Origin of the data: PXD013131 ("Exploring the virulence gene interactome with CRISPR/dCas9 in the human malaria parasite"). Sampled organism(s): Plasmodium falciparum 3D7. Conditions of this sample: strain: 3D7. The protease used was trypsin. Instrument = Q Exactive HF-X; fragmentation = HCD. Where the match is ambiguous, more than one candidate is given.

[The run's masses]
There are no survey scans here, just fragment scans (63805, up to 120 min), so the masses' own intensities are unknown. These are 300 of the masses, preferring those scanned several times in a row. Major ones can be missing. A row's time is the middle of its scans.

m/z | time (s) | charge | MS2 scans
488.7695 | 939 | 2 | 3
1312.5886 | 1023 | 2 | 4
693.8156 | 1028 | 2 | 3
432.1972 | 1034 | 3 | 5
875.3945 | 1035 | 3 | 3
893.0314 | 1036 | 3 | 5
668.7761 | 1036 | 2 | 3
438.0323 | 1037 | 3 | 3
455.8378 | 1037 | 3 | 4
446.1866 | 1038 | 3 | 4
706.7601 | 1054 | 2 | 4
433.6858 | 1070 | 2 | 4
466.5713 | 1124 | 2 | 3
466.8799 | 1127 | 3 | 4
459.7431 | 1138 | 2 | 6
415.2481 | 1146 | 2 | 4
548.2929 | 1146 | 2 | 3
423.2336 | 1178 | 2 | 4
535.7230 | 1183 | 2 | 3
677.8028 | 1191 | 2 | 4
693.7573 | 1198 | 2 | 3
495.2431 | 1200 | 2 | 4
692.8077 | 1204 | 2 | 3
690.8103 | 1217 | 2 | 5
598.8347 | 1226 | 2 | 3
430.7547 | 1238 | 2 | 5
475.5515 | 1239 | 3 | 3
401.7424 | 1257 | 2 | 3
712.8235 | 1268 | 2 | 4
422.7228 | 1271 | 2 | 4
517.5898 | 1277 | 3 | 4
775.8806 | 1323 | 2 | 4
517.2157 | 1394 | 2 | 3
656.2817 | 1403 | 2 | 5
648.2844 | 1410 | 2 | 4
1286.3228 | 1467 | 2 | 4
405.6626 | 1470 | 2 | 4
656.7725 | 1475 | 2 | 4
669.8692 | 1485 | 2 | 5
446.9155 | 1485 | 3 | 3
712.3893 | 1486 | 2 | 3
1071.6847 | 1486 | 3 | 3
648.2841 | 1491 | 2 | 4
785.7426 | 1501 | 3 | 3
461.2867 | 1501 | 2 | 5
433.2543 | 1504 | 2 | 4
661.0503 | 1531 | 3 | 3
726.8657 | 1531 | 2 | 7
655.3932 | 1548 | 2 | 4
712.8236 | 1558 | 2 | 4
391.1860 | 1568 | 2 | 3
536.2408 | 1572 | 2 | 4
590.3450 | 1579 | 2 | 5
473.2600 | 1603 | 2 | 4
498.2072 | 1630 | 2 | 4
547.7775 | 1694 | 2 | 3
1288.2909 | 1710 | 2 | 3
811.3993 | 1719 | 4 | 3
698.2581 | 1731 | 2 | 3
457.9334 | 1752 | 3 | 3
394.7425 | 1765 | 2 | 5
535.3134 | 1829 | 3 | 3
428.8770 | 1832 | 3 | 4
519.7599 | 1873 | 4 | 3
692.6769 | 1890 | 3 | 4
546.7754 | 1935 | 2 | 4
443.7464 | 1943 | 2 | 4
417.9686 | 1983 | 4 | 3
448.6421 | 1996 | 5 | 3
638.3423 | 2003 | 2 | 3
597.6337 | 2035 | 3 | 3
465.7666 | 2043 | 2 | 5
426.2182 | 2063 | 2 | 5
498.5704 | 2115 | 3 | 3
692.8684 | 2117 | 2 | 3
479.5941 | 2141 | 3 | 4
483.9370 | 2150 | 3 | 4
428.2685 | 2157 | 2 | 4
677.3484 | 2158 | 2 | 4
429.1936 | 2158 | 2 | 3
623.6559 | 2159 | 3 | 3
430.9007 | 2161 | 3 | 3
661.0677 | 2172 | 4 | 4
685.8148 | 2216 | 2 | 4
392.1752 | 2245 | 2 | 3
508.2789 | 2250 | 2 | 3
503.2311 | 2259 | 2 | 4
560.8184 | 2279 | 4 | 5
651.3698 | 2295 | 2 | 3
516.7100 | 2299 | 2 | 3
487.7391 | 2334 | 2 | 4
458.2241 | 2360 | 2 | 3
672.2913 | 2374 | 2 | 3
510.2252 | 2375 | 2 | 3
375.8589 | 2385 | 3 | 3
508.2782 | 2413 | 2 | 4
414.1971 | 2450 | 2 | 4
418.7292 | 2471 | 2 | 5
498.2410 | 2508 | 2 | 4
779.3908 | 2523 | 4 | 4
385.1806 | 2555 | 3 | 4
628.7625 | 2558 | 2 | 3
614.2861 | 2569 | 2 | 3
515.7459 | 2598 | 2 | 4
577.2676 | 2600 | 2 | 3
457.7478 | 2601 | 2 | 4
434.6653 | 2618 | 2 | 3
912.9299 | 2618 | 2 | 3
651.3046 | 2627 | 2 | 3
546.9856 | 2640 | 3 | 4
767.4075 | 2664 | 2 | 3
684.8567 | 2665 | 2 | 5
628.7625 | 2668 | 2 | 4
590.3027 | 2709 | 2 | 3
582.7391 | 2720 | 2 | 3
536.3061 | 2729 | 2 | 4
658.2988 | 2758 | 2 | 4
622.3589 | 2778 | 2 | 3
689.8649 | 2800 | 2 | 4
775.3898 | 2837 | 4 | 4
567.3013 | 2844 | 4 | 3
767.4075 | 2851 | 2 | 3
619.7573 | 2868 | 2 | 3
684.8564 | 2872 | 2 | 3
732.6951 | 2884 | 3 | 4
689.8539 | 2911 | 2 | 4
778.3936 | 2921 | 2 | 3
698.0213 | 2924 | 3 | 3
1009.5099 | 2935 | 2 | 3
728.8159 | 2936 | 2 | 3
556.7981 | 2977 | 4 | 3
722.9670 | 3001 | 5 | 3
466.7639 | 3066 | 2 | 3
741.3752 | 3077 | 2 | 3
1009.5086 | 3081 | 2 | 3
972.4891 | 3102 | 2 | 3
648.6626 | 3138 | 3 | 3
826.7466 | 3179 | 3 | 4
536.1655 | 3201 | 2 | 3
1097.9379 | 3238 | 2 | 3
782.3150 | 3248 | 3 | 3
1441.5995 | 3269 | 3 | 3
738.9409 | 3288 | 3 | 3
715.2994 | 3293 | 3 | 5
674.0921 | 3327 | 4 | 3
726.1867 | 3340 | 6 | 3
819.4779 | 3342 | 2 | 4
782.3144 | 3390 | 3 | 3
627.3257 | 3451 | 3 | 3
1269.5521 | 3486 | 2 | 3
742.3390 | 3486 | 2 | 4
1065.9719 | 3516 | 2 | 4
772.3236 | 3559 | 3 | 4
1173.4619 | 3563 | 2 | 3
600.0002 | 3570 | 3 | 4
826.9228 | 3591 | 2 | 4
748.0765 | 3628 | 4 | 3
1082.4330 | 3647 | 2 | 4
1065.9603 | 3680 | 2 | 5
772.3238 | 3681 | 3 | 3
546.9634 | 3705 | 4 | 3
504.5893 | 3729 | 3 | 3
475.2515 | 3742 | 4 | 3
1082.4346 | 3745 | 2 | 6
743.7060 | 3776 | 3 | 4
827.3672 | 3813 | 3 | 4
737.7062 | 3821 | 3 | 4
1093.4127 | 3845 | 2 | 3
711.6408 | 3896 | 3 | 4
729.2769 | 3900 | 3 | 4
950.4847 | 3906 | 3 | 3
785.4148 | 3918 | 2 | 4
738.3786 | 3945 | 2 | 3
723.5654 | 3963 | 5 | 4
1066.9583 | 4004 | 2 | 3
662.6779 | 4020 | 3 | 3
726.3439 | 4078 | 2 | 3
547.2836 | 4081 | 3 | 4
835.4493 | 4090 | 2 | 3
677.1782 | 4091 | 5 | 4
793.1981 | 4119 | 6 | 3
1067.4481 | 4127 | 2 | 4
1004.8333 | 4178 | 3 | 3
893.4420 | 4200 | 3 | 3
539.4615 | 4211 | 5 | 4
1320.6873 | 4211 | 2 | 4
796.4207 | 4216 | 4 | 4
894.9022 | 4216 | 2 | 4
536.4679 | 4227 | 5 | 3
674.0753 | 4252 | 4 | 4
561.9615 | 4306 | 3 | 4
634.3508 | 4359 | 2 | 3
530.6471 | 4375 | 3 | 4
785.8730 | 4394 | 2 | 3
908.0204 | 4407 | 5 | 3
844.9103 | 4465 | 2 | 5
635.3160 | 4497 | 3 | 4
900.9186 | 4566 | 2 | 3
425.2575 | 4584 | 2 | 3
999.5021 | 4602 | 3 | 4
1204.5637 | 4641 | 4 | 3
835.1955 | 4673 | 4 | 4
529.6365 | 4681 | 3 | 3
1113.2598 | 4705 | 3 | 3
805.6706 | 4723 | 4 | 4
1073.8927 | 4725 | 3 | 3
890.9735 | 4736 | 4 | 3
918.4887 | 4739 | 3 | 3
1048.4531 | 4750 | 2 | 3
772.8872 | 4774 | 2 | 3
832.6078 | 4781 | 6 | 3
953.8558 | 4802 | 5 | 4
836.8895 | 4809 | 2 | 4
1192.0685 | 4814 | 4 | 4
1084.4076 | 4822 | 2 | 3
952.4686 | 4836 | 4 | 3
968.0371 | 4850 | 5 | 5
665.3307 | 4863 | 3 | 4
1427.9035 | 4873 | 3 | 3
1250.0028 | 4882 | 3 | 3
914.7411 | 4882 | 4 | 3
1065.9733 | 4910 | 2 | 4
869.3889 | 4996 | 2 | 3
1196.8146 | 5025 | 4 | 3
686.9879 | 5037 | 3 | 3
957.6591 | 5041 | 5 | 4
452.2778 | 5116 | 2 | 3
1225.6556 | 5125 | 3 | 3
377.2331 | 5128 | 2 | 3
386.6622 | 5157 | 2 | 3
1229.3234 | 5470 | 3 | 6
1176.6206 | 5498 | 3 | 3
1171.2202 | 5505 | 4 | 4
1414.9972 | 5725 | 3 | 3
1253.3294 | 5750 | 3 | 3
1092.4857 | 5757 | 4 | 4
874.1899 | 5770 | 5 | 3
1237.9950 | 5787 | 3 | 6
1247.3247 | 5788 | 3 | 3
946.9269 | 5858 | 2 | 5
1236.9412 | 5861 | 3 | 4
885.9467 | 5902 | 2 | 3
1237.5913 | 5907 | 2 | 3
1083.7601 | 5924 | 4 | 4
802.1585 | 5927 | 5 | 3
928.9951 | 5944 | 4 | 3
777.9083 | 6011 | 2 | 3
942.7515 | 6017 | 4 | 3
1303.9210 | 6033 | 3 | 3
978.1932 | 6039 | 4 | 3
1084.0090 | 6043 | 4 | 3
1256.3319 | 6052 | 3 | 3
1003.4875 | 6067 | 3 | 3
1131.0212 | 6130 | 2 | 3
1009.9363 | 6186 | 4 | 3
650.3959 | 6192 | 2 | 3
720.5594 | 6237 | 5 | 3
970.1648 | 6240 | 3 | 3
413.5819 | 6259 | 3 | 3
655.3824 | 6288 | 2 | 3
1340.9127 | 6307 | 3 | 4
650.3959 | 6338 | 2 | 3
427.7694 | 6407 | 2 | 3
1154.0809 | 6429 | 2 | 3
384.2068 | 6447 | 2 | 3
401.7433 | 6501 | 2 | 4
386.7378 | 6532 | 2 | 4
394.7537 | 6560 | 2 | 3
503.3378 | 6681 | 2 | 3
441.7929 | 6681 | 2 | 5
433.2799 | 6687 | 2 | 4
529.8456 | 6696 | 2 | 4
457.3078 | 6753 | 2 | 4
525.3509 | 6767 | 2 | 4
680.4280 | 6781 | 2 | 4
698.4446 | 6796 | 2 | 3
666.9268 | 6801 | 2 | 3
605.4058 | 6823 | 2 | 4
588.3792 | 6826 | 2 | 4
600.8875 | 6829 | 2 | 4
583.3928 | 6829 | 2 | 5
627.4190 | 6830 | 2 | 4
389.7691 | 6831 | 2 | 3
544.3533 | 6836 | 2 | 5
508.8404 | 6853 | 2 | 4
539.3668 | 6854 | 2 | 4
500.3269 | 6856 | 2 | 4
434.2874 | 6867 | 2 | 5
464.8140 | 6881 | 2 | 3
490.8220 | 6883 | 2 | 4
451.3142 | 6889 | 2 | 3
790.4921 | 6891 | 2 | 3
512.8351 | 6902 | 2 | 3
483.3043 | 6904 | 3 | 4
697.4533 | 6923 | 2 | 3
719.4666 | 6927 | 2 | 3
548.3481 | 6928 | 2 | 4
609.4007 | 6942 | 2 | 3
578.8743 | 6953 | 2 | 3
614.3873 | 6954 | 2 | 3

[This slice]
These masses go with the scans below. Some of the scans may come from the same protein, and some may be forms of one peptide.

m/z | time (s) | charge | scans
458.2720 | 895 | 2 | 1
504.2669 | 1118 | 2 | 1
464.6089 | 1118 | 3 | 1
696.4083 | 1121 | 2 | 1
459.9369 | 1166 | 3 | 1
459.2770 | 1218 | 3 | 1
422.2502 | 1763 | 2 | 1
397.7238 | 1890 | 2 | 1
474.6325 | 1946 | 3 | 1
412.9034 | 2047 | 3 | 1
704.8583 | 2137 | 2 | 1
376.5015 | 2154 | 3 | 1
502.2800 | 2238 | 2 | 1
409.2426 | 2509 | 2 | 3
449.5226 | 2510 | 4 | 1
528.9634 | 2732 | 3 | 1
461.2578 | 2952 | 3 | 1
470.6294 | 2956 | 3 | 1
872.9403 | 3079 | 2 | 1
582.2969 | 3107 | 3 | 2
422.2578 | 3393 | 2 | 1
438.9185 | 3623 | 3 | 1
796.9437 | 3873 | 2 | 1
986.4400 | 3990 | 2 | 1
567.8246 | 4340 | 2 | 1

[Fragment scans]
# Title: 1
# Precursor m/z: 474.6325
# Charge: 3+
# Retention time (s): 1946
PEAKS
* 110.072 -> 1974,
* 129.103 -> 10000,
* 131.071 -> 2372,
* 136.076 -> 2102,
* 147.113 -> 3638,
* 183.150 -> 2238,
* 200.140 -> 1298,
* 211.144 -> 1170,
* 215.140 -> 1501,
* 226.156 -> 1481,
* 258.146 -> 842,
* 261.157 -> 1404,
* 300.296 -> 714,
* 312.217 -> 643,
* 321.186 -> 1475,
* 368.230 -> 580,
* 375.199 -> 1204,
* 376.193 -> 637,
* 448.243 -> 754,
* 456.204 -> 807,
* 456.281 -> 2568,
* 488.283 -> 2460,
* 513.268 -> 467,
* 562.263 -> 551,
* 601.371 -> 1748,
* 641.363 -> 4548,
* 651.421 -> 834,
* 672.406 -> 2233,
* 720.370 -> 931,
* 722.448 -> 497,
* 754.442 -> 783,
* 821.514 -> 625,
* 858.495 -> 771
Rank 1: KPKPISVALLNNK
Conf.: 0.99
Source protein: Uncharacterized protein (PF3D7_1459400, Q8IKN7)
Ion assignments: 129.103 = y_1-H2O, 147.113 = y_1, 226.156 = b_2, 258.146 = internal-SVA, 261.157 = y_2, 375.199 = y_3, 488.283 = y_4, 601.371 = y_5, 651.421 = b_6, 672.406 = y_6, 754.442 = y_7-NH3

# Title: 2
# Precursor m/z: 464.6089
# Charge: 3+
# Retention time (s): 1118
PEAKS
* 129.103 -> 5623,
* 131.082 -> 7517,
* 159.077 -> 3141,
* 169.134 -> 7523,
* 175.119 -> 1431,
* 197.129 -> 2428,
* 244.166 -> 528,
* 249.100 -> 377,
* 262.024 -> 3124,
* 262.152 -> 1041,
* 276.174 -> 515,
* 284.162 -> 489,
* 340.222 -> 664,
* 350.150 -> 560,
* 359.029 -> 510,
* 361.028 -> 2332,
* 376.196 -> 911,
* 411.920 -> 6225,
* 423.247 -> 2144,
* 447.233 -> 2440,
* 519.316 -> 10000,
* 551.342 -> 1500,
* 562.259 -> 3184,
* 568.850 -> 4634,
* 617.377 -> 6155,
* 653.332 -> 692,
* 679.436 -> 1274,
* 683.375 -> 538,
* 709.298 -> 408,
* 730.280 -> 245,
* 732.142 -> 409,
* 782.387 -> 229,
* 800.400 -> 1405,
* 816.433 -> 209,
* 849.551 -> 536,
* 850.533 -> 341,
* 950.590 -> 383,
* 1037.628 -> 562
Rank 1: SAPVSTGIKKPHR[+14.0157]
Conf.: 0.50
Could also be: SAPVSTGIKK[+14.0157]PHR [0.25]; another sequence or form [0.25]
Source protein: a variant or close relative of Histone H3 (PF3D7_0610400, C6KSV0), if the peptide is right
Ion assignments (top candidate): 131.082 = a_2, 159.077 = b_2, 169.134 = internal-PV-CO, 197.129 = internal-PV, 276.174 = y_4(2+), 284.162 = internal-PVS, 340.222 = y_5(2+), 411.920 = y_11(3+), 423.247 = y_3, 519.316 = y_9(2+), 551.342 = y_4, 568.850 = y_10(2+), 617.377 = y_11(2+), 679.436 = y_5, 849.551 = y_7, 950.590 = y_8, 1037.628 = y_9

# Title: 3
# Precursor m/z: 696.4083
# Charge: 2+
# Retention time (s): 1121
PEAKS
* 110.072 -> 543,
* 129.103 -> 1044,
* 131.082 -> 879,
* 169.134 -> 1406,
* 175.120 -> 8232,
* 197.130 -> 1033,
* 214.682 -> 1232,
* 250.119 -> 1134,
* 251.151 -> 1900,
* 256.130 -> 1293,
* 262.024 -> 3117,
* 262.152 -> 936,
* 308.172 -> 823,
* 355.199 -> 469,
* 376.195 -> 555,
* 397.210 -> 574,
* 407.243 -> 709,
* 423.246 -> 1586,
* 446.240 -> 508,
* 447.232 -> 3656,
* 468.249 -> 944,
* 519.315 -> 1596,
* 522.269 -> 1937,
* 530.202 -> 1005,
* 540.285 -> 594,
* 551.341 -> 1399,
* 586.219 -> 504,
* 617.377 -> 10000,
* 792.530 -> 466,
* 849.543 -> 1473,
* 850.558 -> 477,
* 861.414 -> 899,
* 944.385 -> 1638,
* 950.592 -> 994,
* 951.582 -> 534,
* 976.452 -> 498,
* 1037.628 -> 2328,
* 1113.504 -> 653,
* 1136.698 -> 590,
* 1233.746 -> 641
Rank 1: SAPVSTGIKKPHR[+14.0157]
Conf.: 0.35
Could also be: SAPVSTGIKK[+14.0157]PHR [0.25]; another sequence or form [0.40]
Source protein: a variant or close relative of Histone H3 (PF3D7_0610400, C6KSV0), if the peptide is right
Ion assignments (top candidate): 110.072 = imm H, 131.082 = a_2, 256.130 = b_3, 355.199 = b_4, 423.246 = y_3, 519.315 = y_9(2+), 551.341 = y_4, 617.377 = y_11(2+), 792.530 = y_6, 849.543 = y_7, 950.592 = y_8, 1037.628 = y_9, 1136.698 = y_10, 1233.746 = y_11

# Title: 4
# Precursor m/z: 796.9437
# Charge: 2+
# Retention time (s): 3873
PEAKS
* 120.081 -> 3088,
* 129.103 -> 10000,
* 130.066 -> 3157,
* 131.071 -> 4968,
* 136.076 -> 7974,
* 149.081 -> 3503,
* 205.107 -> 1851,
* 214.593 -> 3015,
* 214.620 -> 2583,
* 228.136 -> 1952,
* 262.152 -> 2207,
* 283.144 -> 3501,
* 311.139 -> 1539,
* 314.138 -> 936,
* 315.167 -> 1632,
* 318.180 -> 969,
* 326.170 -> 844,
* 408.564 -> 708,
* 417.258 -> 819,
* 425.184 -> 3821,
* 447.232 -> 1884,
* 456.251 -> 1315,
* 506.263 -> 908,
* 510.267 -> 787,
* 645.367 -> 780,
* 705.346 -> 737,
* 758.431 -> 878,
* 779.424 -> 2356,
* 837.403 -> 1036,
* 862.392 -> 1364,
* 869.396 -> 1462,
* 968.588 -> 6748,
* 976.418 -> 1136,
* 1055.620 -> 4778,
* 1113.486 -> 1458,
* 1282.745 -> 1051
Rank 1: YFNISPLIIDNKR
Conf.: 0.99
Source protein: Uncharacterized protein (PF3D7_1459400, Q8IKN7)
Ion assignments: 120.081 = imm F, 136.076 = imm Y, 283.144 = a_2, 311.139 = b_2, 315.167 = internal-NIS, 417.258 = y_3, 425.184 = b_3, 645.367 = y_5, 968.588 = y_8, 1055.620 = y_9, 1282.745 = y_11

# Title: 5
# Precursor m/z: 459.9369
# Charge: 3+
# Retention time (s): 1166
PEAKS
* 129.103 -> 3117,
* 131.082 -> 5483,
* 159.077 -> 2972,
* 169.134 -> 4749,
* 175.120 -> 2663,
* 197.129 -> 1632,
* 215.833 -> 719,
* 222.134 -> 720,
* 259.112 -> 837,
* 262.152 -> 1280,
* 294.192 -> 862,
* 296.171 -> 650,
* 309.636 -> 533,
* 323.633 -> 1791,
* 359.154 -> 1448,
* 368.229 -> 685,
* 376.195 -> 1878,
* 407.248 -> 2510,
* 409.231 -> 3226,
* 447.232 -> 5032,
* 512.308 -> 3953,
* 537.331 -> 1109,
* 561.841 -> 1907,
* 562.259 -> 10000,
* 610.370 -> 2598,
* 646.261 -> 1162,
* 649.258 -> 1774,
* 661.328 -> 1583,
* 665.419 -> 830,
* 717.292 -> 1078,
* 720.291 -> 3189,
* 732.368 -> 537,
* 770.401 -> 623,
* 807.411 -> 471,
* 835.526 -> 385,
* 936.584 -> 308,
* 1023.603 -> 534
Rank 1: SAPVSTGIKKPHR
Conf.: 0.99
Source protein: a variant or close relative of Histone H3 (PF3D7_0610400, C6KSV0)
Ion assignments: 131.082 = a_2, 159.077 = b_2, 175.120 = y_1, 407.248 = y_11(3+), 409.231 = y_3, 512.308 = y_9(2+), 537.331 = y_4, 561.841 = y_10(2+), 610.370 = y_11(2+), 665.419 = y_5, 835.526 = y_7, 936.584 = y_8, 1023.603 = y_9

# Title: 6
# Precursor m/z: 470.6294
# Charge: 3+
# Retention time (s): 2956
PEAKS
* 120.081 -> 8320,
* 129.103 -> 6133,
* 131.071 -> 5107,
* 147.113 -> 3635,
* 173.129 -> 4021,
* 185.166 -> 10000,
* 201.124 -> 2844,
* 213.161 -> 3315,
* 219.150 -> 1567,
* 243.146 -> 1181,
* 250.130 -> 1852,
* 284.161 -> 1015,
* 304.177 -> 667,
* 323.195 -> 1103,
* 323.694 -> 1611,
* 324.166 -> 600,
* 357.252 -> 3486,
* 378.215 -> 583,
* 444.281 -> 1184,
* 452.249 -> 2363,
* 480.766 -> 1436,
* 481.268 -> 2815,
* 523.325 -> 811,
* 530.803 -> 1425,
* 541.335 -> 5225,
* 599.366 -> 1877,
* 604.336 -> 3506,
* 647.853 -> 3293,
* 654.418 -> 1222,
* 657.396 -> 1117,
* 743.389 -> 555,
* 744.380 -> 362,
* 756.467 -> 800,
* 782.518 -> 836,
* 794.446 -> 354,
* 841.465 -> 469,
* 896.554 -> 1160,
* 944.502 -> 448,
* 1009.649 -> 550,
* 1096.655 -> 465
Rank 1: IVTSLNKIPSPLK
Conf.: 0.99
Source protein: Uncharacterized protein (PF3D7_0210900, O96191)
Ion assignments: 129.103 = y_1-H2O, 147.113 = y_1, 185.166 = a_2, 213.161 = b_2, 357.252 = y_3, 444.281 = y_4, 523.325 = y_5-H2O, 541.335 = y_5, 599.366 = y_11(2+), 654.418 = y_6, 756.467 = b_7, 782.518 = y_7, 896.554 = y_8, 1009.649 = y_9, 1096.655 = y_10

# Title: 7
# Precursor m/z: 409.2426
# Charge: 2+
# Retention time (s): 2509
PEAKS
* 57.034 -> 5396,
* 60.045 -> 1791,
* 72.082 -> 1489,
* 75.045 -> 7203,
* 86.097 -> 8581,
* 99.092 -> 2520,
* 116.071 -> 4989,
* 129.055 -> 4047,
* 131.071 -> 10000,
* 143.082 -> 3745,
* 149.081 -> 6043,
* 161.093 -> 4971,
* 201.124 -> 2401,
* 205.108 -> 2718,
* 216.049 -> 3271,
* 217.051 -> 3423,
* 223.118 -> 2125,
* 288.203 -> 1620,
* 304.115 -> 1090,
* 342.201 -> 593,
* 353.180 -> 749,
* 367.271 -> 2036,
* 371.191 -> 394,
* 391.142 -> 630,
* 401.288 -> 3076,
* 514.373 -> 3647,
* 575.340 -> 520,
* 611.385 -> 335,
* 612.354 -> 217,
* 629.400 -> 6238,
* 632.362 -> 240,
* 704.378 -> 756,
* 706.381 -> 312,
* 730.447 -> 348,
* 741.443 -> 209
Rank 1: STDLLIR
Conf.: 0.98
Source protein: Histone H3 (PF3D7_0610400, C6KSV0)
Ion assignments: 60.045 = a_1, 86.097 = imm L/I, 161.093 = a_2, 288.203 = y_2, 304.115 = b_3, 342.201 = internal-DLL, 401.288 = y_3, 514.373 = y_4, 611.385 = y_5-H2O, 629.400 = y_5, 730.447 = y_6

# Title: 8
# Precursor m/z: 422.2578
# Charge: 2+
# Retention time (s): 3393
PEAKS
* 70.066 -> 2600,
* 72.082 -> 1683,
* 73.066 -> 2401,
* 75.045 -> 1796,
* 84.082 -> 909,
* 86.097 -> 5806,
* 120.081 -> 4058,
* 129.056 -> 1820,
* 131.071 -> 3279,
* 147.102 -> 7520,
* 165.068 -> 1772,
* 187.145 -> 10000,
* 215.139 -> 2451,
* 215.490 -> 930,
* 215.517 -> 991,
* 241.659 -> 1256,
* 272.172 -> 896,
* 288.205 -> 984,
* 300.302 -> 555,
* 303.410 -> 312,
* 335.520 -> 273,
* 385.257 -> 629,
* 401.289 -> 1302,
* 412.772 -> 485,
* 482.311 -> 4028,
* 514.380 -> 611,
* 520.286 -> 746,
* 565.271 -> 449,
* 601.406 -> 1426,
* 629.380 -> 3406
Rank 1: TIFPLPR
Conf.: 0.95
Source protein: DNA ligase (PF3D7_1304100, Q8IES4)
Ion assignments: 70.066 = imm P, 86.097 = imm L/I, 120.081 = imm F, 187.145 = a_2, 215.139 = b_2, 241.659 = y_4(2+), 272.172 = y_2, 385.257 = y_3, 482.311 = y_4, 629.380 = y_5

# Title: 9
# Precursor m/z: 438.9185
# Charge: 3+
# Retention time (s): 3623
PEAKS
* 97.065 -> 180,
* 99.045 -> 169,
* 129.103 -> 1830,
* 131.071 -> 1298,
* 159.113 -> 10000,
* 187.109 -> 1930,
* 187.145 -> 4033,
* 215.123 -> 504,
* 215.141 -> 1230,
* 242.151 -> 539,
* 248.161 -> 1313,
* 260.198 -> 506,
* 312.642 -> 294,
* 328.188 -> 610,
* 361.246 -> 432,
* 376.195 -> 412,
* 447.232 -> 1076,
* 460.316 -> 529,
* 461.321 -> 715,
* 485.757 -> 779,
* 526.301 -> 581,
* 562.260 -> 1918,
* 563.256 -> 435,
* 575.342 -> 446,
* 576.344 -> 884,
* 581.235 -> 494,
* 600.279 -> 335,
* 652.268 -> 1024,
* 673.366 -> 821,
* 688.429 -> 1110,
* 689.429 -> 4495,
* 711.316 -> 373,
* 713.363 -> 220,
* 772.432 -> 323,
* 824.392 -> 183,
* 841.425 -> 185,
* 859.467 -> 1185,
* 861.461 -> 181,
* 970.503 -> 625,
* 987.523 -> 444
Rank 1: LTIQSVFHELK
Conf.: 0.99
Source protein: DNA ligase (PF3D7_1304100, Q8IES4)
Ion assignments: 129.103 = y_1-H2O, 187.145 = a_2, 215.141 = b_2, 260.198 = y_2, 328.188 = y_5-H2O(2+), 485.757 = y_8-NH3(2+), 526.301 = y_4, 673.366 = y_5, 772.432 = y_6, 859.467 = y_7, 970.503 = y_8-NH3, 987.523 = y_8

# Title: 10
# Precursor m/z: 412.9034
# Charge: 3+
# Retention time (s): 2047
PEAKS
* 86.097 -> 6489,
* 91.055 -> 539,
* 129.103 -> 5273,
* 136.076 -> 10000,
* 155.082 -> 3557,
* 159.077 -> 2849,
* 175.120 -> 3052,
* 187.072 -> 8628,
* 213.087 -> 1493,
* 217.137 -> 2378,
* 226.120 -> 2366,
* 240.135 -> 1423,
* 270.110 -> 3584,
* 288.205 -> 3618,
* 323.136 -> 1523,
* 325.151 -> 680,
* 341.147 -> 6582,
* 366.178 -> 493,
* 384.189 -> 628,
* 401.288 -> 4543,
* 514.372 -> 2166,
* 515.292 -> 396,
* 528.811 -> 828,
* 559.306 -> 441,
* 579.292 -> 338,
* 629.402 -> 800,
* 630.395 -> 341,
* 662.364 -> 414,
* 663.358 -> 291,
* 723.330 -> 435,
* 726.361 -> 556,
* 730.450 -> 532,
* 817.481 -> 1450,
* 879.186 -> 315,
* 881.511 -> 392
Against scan 7, the neutral mass is about 419.22 Da heavier. Recurring here: scan 7's y_2, y_3, y_4, y_5 and y_6. Shifted by that mass: scan 7's b_3 to 723.330 (b_6 here).
Rank 1: YQKSTDLLIR
Conf.: 0.99
Source protein: Histone H3 (PF3D7_0610400, C6KSV0)
Ion assignments: 86.097 = imm L/I, 136.076 = imm Y, 175.120 = y_1, 288.205 = y_2, 401.288 = y_3, 514.372 = y_4, 528.811 = y_9-NH3(2+), 629.402 = y_5, 723.330 = b_6, 730.450 = y_6, 817.481 = y_7

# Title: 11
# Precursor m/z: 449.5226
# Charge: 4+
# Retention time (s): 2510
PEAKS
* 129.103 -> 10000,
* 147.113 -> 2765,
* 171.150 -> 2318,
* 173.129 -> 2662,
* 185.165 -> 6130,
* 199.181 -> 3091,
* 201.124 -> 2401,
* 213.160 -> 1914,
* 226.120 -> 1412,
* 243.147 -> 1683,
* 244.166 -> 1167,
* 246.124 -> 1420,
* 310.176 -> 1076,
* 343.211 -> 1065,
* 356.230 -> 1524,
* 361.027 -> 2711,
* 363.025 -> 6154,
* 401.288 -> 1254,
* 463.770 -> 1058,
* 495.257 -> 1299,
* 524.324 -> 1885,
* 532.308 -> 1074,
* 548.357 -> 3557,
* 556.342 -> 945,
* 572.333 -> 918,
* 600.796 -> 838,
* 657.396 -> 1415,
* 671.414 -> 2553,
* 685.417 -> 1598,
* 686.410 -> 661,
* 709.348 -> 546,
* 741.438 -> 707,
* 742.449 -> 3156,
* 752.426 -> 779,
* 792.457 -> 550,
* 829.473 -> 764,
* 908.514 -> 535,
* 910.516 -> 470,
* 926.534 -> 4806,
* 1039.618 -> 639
Against scan 6, this peptide measures about 385.19 Da heavier. The peaks in common include that scan's b_2 and y_1. Shifted by that mass: that scan's y_3 to 742.449 (y_6 here), y_4 to 829.473 (y_7 here), y_5 to 926.534 (y_8 here), y_6 to 1039.618 (y_9 here).
Rank 1: IVTSLNKIPSPLKEQK
Conf.: 0.99
Source protein: Uncharacterized protein (PF3D7_0210900, O96191)
Ion assignments: 129.103 = y_1-H2O, 147.113 = y_1, 185.165 = a_2, 213.160 = b_2, 356.230 = internal-LNK, 463.770 = y_8(2+), 532.308 = y_4, 741.438 = y_13(2+), 742.449 = y_6, 829.473 = y_7, 908.514 = y_8-H2O, 926.534 = y_8, 1039.618 = y_9

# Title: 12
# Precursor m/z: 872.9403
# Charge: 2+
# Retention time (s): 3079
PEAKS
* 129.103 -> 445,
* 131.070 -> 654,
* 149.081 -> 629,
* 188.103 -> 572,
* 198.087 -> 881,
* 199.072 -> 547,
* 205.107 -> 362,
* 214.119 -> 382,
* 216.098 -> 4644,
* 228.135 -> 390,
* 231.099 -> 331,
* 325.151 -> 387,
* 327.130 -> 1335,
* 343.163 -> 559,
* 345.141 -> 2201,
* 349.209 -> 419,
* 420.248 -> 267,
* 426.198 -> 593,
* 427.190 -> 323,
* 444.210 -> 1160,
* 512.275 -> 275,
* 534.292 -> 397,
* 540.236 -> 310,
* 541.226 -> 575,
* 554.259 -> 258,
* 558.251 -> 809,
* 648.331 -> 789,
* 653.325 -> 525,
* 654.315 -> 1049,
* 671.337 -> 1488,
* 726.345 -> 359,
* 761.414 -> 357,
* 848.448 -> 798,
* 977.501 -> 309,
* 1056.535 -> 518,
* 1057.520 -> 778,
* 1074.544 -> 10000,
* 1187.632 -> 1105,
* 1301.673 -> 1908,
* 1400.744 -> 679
Rank 1: NTEVNLPESLNNATTK
Conf.: 0.99
Source protein: Uncharacterized protein (PF3D7_0210900, O96191)
Ion assignments: 129.103 = y_1-H2O, 188.103 = a_2, 198.087 = b_2-H2O, 199.072 = b_2-NH3, 214.119 = internal-VN, 216.098 = b_2, 228.135 = internal-NL, 231.099 = internal-TE, 325.151 = internal-EVN-H2O, 327.130 = b_3-H2O, 343.163 = internal-EVN, 345.141 = b_3, 349.209 = y_3, 420.248 = y_4, 426.198 = b_4-H2O, 444.210 = b_4, 534.292 = y_5, 540.236 = b_5-H2O, 541.226 = b_5-NH3, 558.251 = b_5, 648.331 = y_6, 653.325 = b_6-H2O, 654.315 = b_6-NH3, 671.337 = b_6, 761.414 = y_7, 848.448 = y_8, 977.501 = y_9, 1056.535 = y_10-H2O, 1057.520 = y_10-NH3, 1074.544 = y_10, 1187.632 = y_11, 1301.673 = y_12, 1400.744 = y_13

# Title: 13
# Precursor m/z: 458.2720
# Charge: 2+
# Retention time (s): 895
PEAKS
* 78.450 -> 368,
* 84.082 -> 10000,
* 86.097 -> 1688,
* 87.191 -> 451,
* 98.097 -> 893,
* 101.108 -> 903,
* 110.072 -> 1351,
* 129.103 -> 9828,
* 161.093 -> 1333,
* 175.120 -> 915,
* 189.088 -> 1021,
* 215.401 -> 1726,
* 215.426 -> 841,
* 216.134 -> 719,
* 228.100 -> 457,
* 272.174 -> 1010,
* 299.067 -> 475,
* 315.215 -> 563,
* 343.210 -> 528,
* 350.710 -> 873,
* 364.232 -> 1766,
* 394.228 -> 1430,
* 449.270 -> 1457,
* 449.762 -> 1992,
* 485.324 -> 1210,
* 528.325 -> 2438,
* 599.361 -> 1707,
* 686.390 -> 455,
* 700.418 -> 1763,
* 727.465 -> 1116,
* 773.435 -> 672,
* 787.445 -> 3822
Rank 1: KSTAGKAPR
Conf.: 0.99
Source protein: Histone H3 (PF3D7_0610400, C6KSV0)
Ion assignments: 84.082 = imm K-NH3, 101.108 = a_1, 175.120 = y_1, 216.134 = b_2, 272.174 = y_2, 343.210 = y_3, 350.710 = y_7(2+), 394.228 = y_8(2+), 449.270 = precursor-H2O(2+), 449.762 = precursor-NH3(2+), 528.325 = y_5, 599.361 = y_6, 700.418 = y_7, 787.445 = y_8

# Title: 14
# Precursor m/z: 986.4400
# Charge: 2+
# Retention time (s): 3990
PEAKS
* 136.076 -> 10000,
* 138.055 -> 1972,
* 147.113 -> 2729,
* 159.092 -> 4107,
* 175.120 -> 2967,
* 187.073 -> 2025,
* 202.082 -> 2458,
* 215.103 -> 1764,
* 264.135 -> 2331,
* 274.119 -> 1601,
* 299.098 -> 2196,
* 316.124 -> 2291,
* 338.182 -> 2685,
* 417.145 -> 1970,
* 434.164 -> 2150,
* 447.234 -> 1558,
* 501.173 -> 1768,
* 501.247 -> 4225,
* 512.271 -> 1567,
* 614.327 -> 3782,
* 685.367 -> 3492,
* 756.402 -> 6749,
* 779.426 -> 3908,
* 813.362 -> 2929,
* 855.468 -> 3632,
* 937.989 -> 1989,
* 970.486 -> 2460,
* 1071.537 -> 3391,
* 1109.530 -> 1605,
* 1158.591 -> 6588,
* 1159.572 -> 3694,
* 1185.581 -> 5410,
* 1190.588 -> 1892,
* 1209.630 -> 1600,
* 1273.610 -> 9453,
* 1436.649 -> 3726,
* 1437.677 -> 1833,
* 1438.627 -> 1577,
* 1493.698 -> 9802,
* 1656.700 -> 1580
Rank 1: SNGGYGYDSTDVAALYYR
Conf.: 0.99
Source protein: arginine--tRNA ligase (PF3D7_1218600, Q8I5M2)
Ion assignments: 136.076 = imm Y, 175.120 = y_1, 202.082 = b_2, 215.103 = internal-DV, 299.098 = b_4-NH3, 316.124 = b_4, 338.182 = y_2, 501.247 = y_3, 614.327 = y_4, 685.367 = y_5, 756.402 = y_6, 855.468 = y_7, 970.486 = y_8, 1071.537 = y_9, 1158.591 = y_10, 1273.610 = y_11, 1436.649 = y_12, 1493.698 = y_13

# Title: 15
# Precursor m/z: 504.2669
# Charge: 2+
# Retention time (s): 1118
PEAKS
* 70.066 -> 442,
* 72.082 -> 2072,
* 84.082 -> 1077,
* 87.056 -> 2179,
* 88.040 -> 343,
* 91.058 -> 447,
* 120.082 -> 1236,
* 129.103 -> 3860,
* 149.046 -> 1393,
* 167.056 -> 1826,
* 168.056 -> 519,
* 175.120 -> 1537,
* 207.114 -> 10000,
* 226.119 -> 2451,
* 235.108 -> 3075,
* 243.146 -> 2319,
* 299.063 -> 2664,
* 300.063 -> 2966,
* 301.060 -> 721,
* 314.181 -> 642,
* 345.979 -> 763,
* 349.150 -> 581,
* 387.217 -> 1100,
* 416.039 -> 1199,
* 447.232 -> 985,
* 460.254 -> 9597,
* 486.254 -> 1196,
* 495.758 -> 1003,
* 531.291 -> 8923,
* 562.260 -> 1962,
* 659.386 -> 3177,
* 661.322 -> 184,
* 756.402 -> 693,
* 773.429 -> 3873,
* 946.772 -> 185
Rank 1: SFNKAPTSR
Conf.: 0.99
Source protein: Uncharacterized protein (PF3D7_0210900, O96191)
Ion assignments: 70.066 = imm P, 84.082 = imm K-NH3, 87.056 = imm N, 120.082 = imm F, 175.120 = y_1, 207.114 = a_2, 235.108 = b_2, 243.146 = internal-NK, 314.181 = internal-NKA, 349.150 = b_3, 387.217 = y_7(2+), 460.254 = y_4, 495.758 = precursor-NH3(2+), 531.291 = y_5, 659.386 = y_6, 756.402 = y_7-NH3, 773.429 = y_7

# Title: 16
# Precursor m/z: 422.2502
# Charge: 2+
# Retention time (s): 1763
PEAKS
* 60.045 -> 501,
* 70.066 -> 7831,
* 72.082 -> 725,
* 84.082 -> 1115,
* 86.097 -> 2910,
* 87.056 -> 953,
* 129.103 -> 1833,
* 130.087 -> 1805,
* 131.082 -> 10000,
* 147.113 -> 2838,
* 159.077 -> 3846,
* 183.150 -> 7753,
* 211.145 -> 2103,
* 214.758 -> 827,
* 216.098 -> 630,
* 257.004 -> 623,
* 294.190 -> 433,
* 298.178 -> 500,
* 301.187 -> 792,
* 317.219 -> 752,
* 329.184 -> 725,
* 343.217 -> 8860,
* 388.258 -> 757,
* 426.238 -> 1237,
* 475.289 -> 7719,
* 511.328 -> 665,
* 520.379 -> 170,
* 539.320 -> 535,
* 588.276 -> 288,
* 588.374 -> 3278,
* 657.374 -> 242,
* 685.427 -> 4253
Rank 1: SAPISAGIK
Conf.: 0.99
Source protein: Histone H3 (PF3D7_0610400, C6KSV0)
Ion assignments: 60.045 = a_1, 70.066 = imm P, 84.082 = imm K-NH3, 86.097 = imm L/I, 129.103 = y_1-H2O, 130.087 = y_1-NH3, 131.082 = a_2, 147.113 = y_1, 159.077 = b_2, 183.150 = internal-PI-CO, 211.145 = internal-PI, 216.098 = internal-SAG, 298.178 = internal-PIS, 317.219 = y_3, 329.184 = internal-ISAG, 343.217 = y_7(2+), 388.258 = y_4, 426.238 = internal-PISAG, 475.289 = y_5, 539.320 = internal-PISAGI, 588.374 = y_6, 685.427 = y_7

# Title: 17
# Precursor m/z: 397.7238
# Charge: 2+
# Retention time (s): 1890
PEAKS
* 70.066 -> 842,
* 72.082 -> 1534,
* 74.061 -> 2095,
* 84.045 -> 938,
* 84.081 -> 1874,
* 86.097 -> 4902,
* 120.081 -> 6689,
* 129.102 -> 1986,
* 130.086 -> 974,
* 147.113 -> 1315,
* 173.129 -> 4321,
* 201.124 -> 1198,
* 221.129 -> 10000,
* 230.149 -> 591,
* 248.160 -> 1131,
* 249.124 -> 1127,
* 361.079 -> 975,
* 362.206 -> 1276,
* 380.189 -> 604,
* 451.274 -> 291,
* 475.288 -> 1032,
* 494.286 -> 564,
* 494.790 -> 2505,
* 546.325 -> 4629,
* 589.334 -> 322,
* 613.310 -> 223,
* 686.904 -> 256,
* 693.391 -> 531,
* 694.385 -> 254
Rank 1: TFALNTK
Conf.: 0.99
Source protein: Uncharacterized protein (PF3D7_0210900, O96191)
Ion assignments: 74.061 = a_1, 84.081 = imm K-NH3, 86.097 = imm L/I, 120.081 = imm F, 129.102 = y_1-H2O, 130.086 = y_1-NH3, 147.113 = y_1, 221.129 = a_2, 230.149 = y_2-H2O, 248.160 = y_2, 249.124 = b_2, 362.206 = y_3, 475.288 = y_4, 546.325 = y_5, 693.391 = y_6

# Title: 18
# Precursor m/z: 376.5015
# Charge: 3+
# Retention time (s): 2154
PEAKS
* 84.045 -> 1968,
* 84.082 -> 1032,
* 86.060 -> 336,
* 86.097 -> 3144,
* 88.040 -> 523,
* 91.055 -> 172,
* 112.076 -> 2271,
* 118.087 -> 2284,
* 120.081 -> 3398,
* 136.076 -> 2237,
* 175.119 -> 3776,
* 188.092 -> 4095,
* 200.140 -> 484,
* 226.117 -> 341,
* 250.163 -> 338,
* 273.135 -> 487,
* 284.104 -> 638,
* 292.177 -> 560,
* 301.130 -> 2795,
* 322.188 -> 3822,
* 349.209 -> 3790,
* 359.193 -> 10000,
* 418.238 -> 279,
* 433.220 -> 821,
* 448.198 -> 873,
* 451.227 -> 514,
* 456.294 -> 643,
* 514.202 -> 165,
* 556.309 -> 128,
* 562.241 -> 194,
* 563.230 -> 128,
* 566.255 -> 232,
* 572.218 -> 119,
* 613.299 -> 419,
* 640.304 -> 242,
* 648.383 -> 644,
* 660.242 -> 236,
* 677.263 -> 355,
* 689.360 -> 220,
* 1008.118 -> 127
Rank 1: YHFNDEFR
Conf.: 0.99
Source protein: Subtilisin-like protease 1 (SUB1, Q8I0V0)
Ion assignments: 84.045 = imm E-H2O, 88.040 = imm D, 120.081 = imm F, 136.076 = imm Y, 175.119 = y_1, 226.117 = y_3(2+), 273.135 = a_2, 301.130 = b_2, 322.188 = y_2, 433.220 = y_3-H2O, 448.198 = b_3, 451.227 = y_3, 514.202 = internal-HFND, 562.241 = b_4, 566.255 = y_4, 660.242 = b_5-NH3, 677.263 = b_5

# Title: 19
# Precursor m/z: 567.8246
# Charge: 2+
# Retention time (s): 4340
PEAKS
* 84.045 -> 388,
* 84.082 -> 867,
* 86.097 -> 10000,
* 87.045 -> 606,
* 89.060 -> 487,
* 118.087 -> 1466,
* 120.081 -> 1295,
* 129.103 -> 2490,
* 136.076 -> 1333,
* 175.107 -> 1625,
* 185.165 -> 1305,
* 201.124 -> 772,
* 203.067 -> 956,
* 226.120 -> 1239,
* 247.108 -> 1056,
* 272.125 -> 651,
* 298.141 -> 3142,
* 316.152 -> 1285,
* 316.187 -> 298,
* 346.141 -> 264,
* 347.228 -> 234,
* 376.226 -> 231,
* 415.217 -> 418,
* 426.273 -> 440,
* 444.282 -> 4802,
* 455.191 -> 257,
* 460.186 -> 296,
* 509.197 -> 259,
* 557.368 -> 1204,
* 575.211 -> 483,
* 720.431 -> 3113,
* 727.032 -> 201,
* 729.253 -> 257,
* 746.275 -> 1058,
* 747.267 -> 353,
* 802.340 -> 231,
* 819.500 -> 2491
Rank 1: DSIVYLPSLK
Conf.: 0.99
Source protein: Subtilisin-like protease 1 (SUB1, Q8I0V0)
Ion assignments: 84.082 = imm K-NH3, 86.097 = imm L/I, 129.103 = y_1-H2O, 136.076 = imm Y, 201.124 = internal-SI, 203.067 = b_2, 298.141 = b_3-H2O, 316.152 = b_3, 347.228 = y_3, 376.226 = internal-IVY, 415.217 = b_4, 426.273 = y_4-H2O, 444.282 = y_4, 557.368 = y_5, 720.431 = y_6, 819.500 = y_7

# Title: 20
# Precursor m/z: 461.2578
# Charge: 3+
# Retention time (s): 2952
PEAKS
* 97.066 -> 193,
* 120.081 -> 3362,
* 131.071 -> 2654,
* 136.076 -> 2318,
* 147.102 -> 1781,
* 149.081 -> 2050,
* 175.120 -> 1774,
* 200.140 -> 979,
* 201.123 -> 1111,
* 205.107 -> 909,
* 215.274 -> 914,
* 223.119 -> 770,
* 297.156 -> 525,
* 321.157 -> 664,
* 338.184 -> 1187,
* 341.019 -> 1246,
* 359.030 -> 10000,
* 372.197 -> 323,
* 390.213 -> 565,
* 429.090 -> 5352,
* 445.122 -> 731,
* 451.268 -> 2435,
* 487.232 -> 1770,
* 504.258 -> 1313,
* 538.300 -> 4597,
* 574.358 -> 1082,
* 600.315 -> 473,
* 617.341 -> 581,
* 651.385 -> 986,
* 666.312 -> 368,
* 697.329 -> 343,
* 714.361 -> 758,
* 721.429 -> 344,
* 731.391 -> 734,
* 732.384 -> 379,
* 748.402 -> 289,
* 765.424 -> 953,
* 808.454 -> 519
Rank 1: KFNNLNISLYR
Conf.: 0.99
Source protein: Uncharacterized protein (PF3D7_0210900, O96191)
Ion assignments: 120.081 = imm F, 136.076 = imm Y, 175.120 = y_1, 201.123 = internal-IS, 321.157 = y_2-NH3, 338.184 = y_2, 390.213 = b_3, 451.268 = y_3, 487.232 = b_4-NH3, 504.258 = b_4, 538.300 = y_4, 600.315 = b_5-NH3, 617.341 = b_5, 651.385 = y_5, 714.361 = b_6-NH3, 731.391 = b_6, 748.402 = y_6-NH3, 765.424 = y_6

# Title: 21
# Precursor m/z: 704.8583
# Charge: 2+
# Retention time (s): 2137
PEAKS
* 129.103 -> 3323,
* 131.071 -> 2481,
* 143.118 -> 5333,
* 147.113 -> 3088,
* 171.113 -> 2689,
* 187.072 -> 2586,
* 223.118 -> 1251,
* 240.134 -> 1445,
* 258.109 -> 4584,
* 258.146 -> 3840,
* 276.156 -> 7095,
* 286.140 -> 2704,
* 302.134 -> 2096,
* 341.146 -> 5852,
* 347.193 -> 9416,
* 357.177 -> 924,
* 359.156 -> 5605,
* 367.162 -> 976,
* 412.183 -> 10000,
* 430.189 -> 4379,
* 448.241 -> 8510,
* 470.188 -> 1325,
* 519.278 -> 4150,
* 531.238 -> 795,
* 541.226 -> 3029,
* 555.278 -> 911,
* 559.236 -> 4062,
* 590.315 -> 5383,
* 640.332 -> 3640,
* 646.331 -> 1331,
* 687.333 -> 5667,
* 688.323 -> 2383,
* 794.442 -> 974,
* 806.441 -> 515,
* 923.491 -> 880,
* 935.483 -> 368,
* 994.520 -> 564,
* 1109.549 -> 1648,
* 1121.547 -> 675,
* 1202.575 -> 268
Rank 1: no reliable match

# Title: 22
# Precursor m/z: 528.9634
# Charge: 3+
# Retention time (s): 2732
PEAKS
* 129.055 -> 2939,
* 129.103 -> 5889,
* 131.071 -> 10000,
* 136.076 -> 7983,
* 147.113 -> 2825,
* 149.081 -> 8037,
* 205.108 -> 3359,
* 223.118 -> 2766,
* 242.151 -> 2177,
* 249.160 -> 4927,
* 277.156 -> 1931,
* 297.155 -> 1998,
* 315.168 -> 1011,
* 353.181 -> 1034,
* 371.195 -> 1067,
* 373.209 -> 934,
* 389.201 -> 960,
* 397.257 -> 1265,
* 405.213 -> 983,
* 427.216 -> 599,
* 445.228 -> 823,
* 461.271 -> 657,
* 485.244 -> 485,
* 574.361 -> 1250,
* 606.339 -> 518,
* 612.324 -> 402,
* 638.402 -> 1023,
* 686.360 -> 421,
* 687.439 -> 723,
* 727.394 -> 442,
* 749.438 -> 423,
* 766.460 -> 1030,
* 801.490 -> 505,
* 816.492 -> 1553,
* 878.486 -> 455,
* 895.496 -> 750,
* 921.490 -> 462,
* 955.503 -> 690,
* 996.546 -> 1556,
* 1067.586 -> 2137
Rank 1: IQYLATEQIQHIK
Conf.: 0.99
Source protein: Dihydrofolate synthase/folylpolyglutamate synthase (PF3D7_1324800, Q8IE69)
Ion assignments: 129.103 = y_1-H2O, 136.076 = imm Y, 147.113 = y_1, 242.151 = b_2, 353.181 = internal-EQI-H2O, 371.195 = internal-EQI, 397.257 = y_3, 405.213 = b_3, 638.402 = y_5, 727.394 = y_12-H2O(2+), 749.438 = y_6-NH3, 766.460 = y_6, 878.486 = y_7-NH3, 895.496 = y_7, 996.546 = y_8, 1067.586 = y_9

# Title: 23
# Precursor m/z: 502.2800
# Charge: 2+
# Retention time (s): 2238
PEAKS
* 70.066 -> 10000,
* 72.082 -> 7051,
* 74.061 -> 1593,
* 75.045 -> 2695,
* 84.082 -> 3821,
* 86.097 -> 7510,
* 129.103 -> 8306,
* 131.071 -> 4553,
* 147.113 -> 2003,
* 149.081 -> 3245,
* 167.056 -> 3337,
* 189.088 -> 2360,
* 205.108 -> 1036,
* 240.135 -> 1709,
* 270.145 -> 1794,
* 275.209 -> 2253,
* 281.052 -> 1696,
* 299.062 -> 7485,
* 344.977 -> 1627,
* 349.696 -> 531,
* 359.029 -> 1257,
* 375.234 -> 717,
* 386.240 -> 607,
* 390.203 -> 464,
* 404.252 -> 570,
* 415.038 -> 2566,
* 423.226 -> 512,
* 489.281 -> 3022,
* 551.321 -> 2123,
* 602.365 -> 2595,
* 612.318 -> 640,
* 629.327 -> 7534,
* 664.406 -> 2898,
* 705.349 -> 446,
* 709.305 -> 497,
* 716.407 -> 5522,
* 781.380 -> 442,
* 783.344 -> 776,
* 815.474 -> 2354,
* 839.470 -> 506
Rank 1: STVNINSLR
Conf.: 0.99
Source protein: Pre-mRNA-splicing regulator, putative (PF3D7_1230800, Q8I5B2)
Ion assignments: 72.082 = imm V, 74.061 = imm T, 86.097 = imm L/I, 189.088 = b_2, 270.145 = b_3-H2O, 349.696 = y_6-H2O(2+), 375.234 = y_3, 489.281 = y_4, 602.365 = y_5, 629.327 = b_6, 716.407 = y_6, 815.474 = y_7
Likely co-fragmented peptide: TGIKDNPLIFEKK, charge 3, m/z 501.62; its peaks: 147.113 = y_1, 275.209 = y_2, 404.252 = y_3, 551.321 = y_4, 664.406 = y_5, 839.470 = b_8

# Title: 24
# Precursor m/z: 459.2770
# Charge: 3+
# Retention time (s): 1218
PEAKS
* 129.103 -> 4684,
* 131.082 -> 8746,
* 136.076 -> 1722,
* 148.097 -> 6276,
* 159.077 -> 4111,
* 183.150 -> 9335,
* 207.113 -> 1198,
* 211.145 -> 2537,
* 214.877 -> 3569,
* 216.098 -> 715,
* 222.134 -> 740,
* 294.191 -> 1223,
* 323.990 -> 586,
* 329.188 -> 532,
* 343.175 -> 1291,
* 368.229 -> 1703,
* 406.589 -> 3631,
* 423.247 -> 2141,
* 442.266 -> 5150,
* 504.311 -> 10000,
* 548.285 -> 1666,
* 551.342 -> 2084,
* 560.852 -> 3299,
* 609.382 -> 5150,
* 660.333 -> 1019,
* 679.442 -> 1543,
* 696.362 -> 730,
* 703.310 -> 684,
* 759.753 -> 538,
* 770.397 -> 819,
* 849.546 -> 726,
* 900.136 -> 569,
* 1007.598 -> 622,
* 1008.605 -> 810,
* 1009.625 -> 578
Compared with scan 16, the neutral mass is about 532.32 Da heavier. The peaks in common include scan 16's b_2. Shifted by that mass, divided by the ion's charge: scan 16's y_1 to 679.442 (y_5 here), y_3 to 849.546 (y_7 here), y_7(2+) to 609.382 (y_11(2+) here).
Rank 1: SAPISAGIKKPHR[+14.0157]
Conf.: 0.80
Could also be: another sequence or form [0.20]
Source protein: Histone H3 (PF3D7_0610400, C6KSV0), if the peptide is right
Ion assignments: 131.082 = a_2, 159.077 = b_2, 183.150 = internal-PI-CO, 211.145 = internal-PI, 216.098 = internal-SAG, 406.589 = y_11(3+), 423.247 = y_3, 504.311 = y_9(2+), 551.342 = y_4, 560.852 = y_10(2+), 609.382 = y_11(2+), 679.442 = y_5, 849.546 = y_7

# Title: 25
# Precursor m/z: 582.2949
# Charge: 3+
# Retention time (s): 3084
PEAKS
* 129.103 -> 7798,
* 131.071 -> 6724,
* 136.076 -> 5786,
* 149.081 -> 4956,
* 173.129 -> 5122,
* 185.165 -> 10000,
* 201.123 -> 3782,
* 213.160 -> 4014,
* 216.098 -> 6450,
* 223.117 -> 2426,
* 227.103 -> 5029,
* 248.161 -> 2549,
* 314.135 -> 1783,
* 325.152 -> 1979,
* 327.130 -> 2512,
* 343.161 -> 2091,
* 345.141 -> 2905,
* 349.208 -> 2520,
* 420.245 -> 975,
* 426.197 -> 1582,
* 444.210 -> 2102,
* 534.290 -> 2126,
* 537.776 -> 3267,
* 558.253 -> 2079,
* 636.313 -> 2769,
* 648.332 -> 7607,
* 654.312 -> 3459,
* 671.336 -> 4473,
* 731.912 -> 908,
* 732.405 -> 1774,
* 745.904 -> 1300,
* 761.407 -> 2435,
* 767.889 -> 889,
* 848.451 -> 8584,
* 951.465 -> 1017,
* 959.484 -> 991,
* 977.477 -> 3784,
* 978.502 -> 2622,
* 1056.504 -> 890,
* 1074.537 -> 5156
The same neutral mass as scan 12, in a different charge state and at about the same time. Recurring here: that scan's b_6, y_3, y_4, y_5, y_6, y_7, y_8 and y_10.
Rank 1: NTEVNLPESLNNATTK
Conf.: 0.99
Source protein: Uncharacterized protein (PF3D7_0210900, O96191)
Ion assignments: 129.103 = y_1-H2O, 173.129 = internal-SL-CO, 201.123 = internal-SL, 216.098 = b_2, 227.103 = internal-PE, 248.161 = y_2, 314.135 = internal-PES, 325.152 = internal-EVN-H2O, 327.130 = b_3-H2O, 343.161 = internal-EVN, 345.141 = b_3, 349.208 = y_3, 420.245 = y_4, 426.197 = b_4-H2O, 444.210 = b_4, 534.290 = y_5, 537.776 = y_10(2+), 558.253 = b_5, 648.332 = y_6, 654.312 = b_6-NH3, 671.336 = b_6, 761.407 = y_7, 848.451 = y_8, 959.484 = y_9-H2O, 1074.537 = y_10

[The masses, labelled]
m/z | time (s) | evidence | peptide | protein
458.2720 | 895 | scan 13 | KSTAGKAPR | Histone H3 (C6KSV0)
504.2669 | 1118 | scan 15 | SFNKAPTSR | Uncharacterized protein (O96191)
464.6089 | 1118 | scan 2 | SAPVSTGIKKPHR[+14.0157] (only a guess) | a variant or close relative of Histone H3 (C6KSV0), if the peptide is right
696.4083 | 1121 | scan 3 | SAPVSTGIKKPHR[+14.0157] (only a guess) | a variant or close relative of Histone H3 (C6KSV0), if the peptide is right
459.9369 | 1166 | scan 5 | SAPVSTGIKKPHR | a variant or close relative of Histone H3 (C6KSV0)
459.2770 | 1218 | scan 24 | SAPISAGIKKPHR[+14.0157] (uncertain) | Histone H3 (C6KSV0), if the peptide is right
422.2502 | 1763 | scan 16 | SAPISAGIK | Histone H3 (C6KSV0)
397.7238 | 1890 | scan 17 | TFALNTK | Uncharacterized protein (O96191)
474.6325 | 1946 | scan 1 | KPKPISVALLNNK | Uncharacterized protein (Q8IKN7)
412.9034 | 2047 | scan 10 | YQKSTDLLIR | Histone H3 (C6KSV0)
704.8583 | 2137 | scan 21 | unassigned | -
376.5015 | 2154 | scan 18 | YHFNDEFR | SUB1
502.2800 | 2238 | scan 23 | STVNINSLR | Pre-mRNA-splicing regulator, putative (Q8I5B2)
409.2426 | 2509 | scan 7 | STDLLIR | Histone H3 (C6KSV0)
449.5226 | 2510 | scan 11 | IVTSLNKIPSPLKEQK | Uncharacterized protein (O96191)
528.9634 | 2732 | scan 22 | IQYLATEQIQHIK | Dihydrofolate synthase/folylpolyglutamate synthase (Q8IE69)
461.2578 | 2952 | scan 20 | KFNNLNISLYR | Uncharacterized protein (O96191)
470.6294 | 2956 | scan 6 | IVTSLNKIPSPLK | Uncharacterized protein (O96191)
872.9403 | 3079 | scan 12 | NTEVNLPESLNNATTK | Uncharacterized protein (O96191)
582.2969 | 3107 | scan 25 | NTEVNLPESLNNATTK | Uncharacterized protein (O96191)
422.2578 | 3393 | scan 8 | TIFPLPR | DNA ligase (Q8IES4)
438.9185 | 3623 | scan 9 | LTIQSVFHELK | DNA ligase (Q8IES4)
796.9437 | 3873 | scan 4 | YFNISPLIIDNKR | Uncharacterized protein (Q8IKN7)
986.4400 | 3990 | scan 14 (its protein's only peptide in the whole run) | SNGGYGYDSTDVAALYYR | arginine--tRNA ligase (Q8I5M2) (rests on one peptide)
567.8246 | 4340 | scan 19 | DSIVYLPSLK | SUB1

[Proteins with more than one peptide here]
- Scans 1 and 4: 2 peptides of Uncharacterized protein (PF3D7_1459400, Q8IKN7). These scans cover residues 167-179 and 242-254 of its 340 residues.
- Scans 5, 7, 10, 13 and 16: 5 peptides of Histone H3 (PF3D7_0610400, C6KSV0) or of its close relatives. Scans 2, 3 and 24 may belong here too.
- Scans 6, 11, 12, 15, 17, 20 and 25: 6 peptides of Uncharacterized protein (PF3D7_0210900, O96191). These scans cover residues 152-160, 179-189, 193-199 and 251-282 of its 284 residues.
- Scans 8 and 9: 2 peptides of DNA ligase (PF3D7_1304100, Q8IES4). These scans cover residues 285-302 of its 912 residues.
- Scans 18 and 19: 2 peptides of Subtilisin-like protease 1 (SUB1, Q8I0V0). These scans cover residues 333-340 and 637-646 of its 688 residues.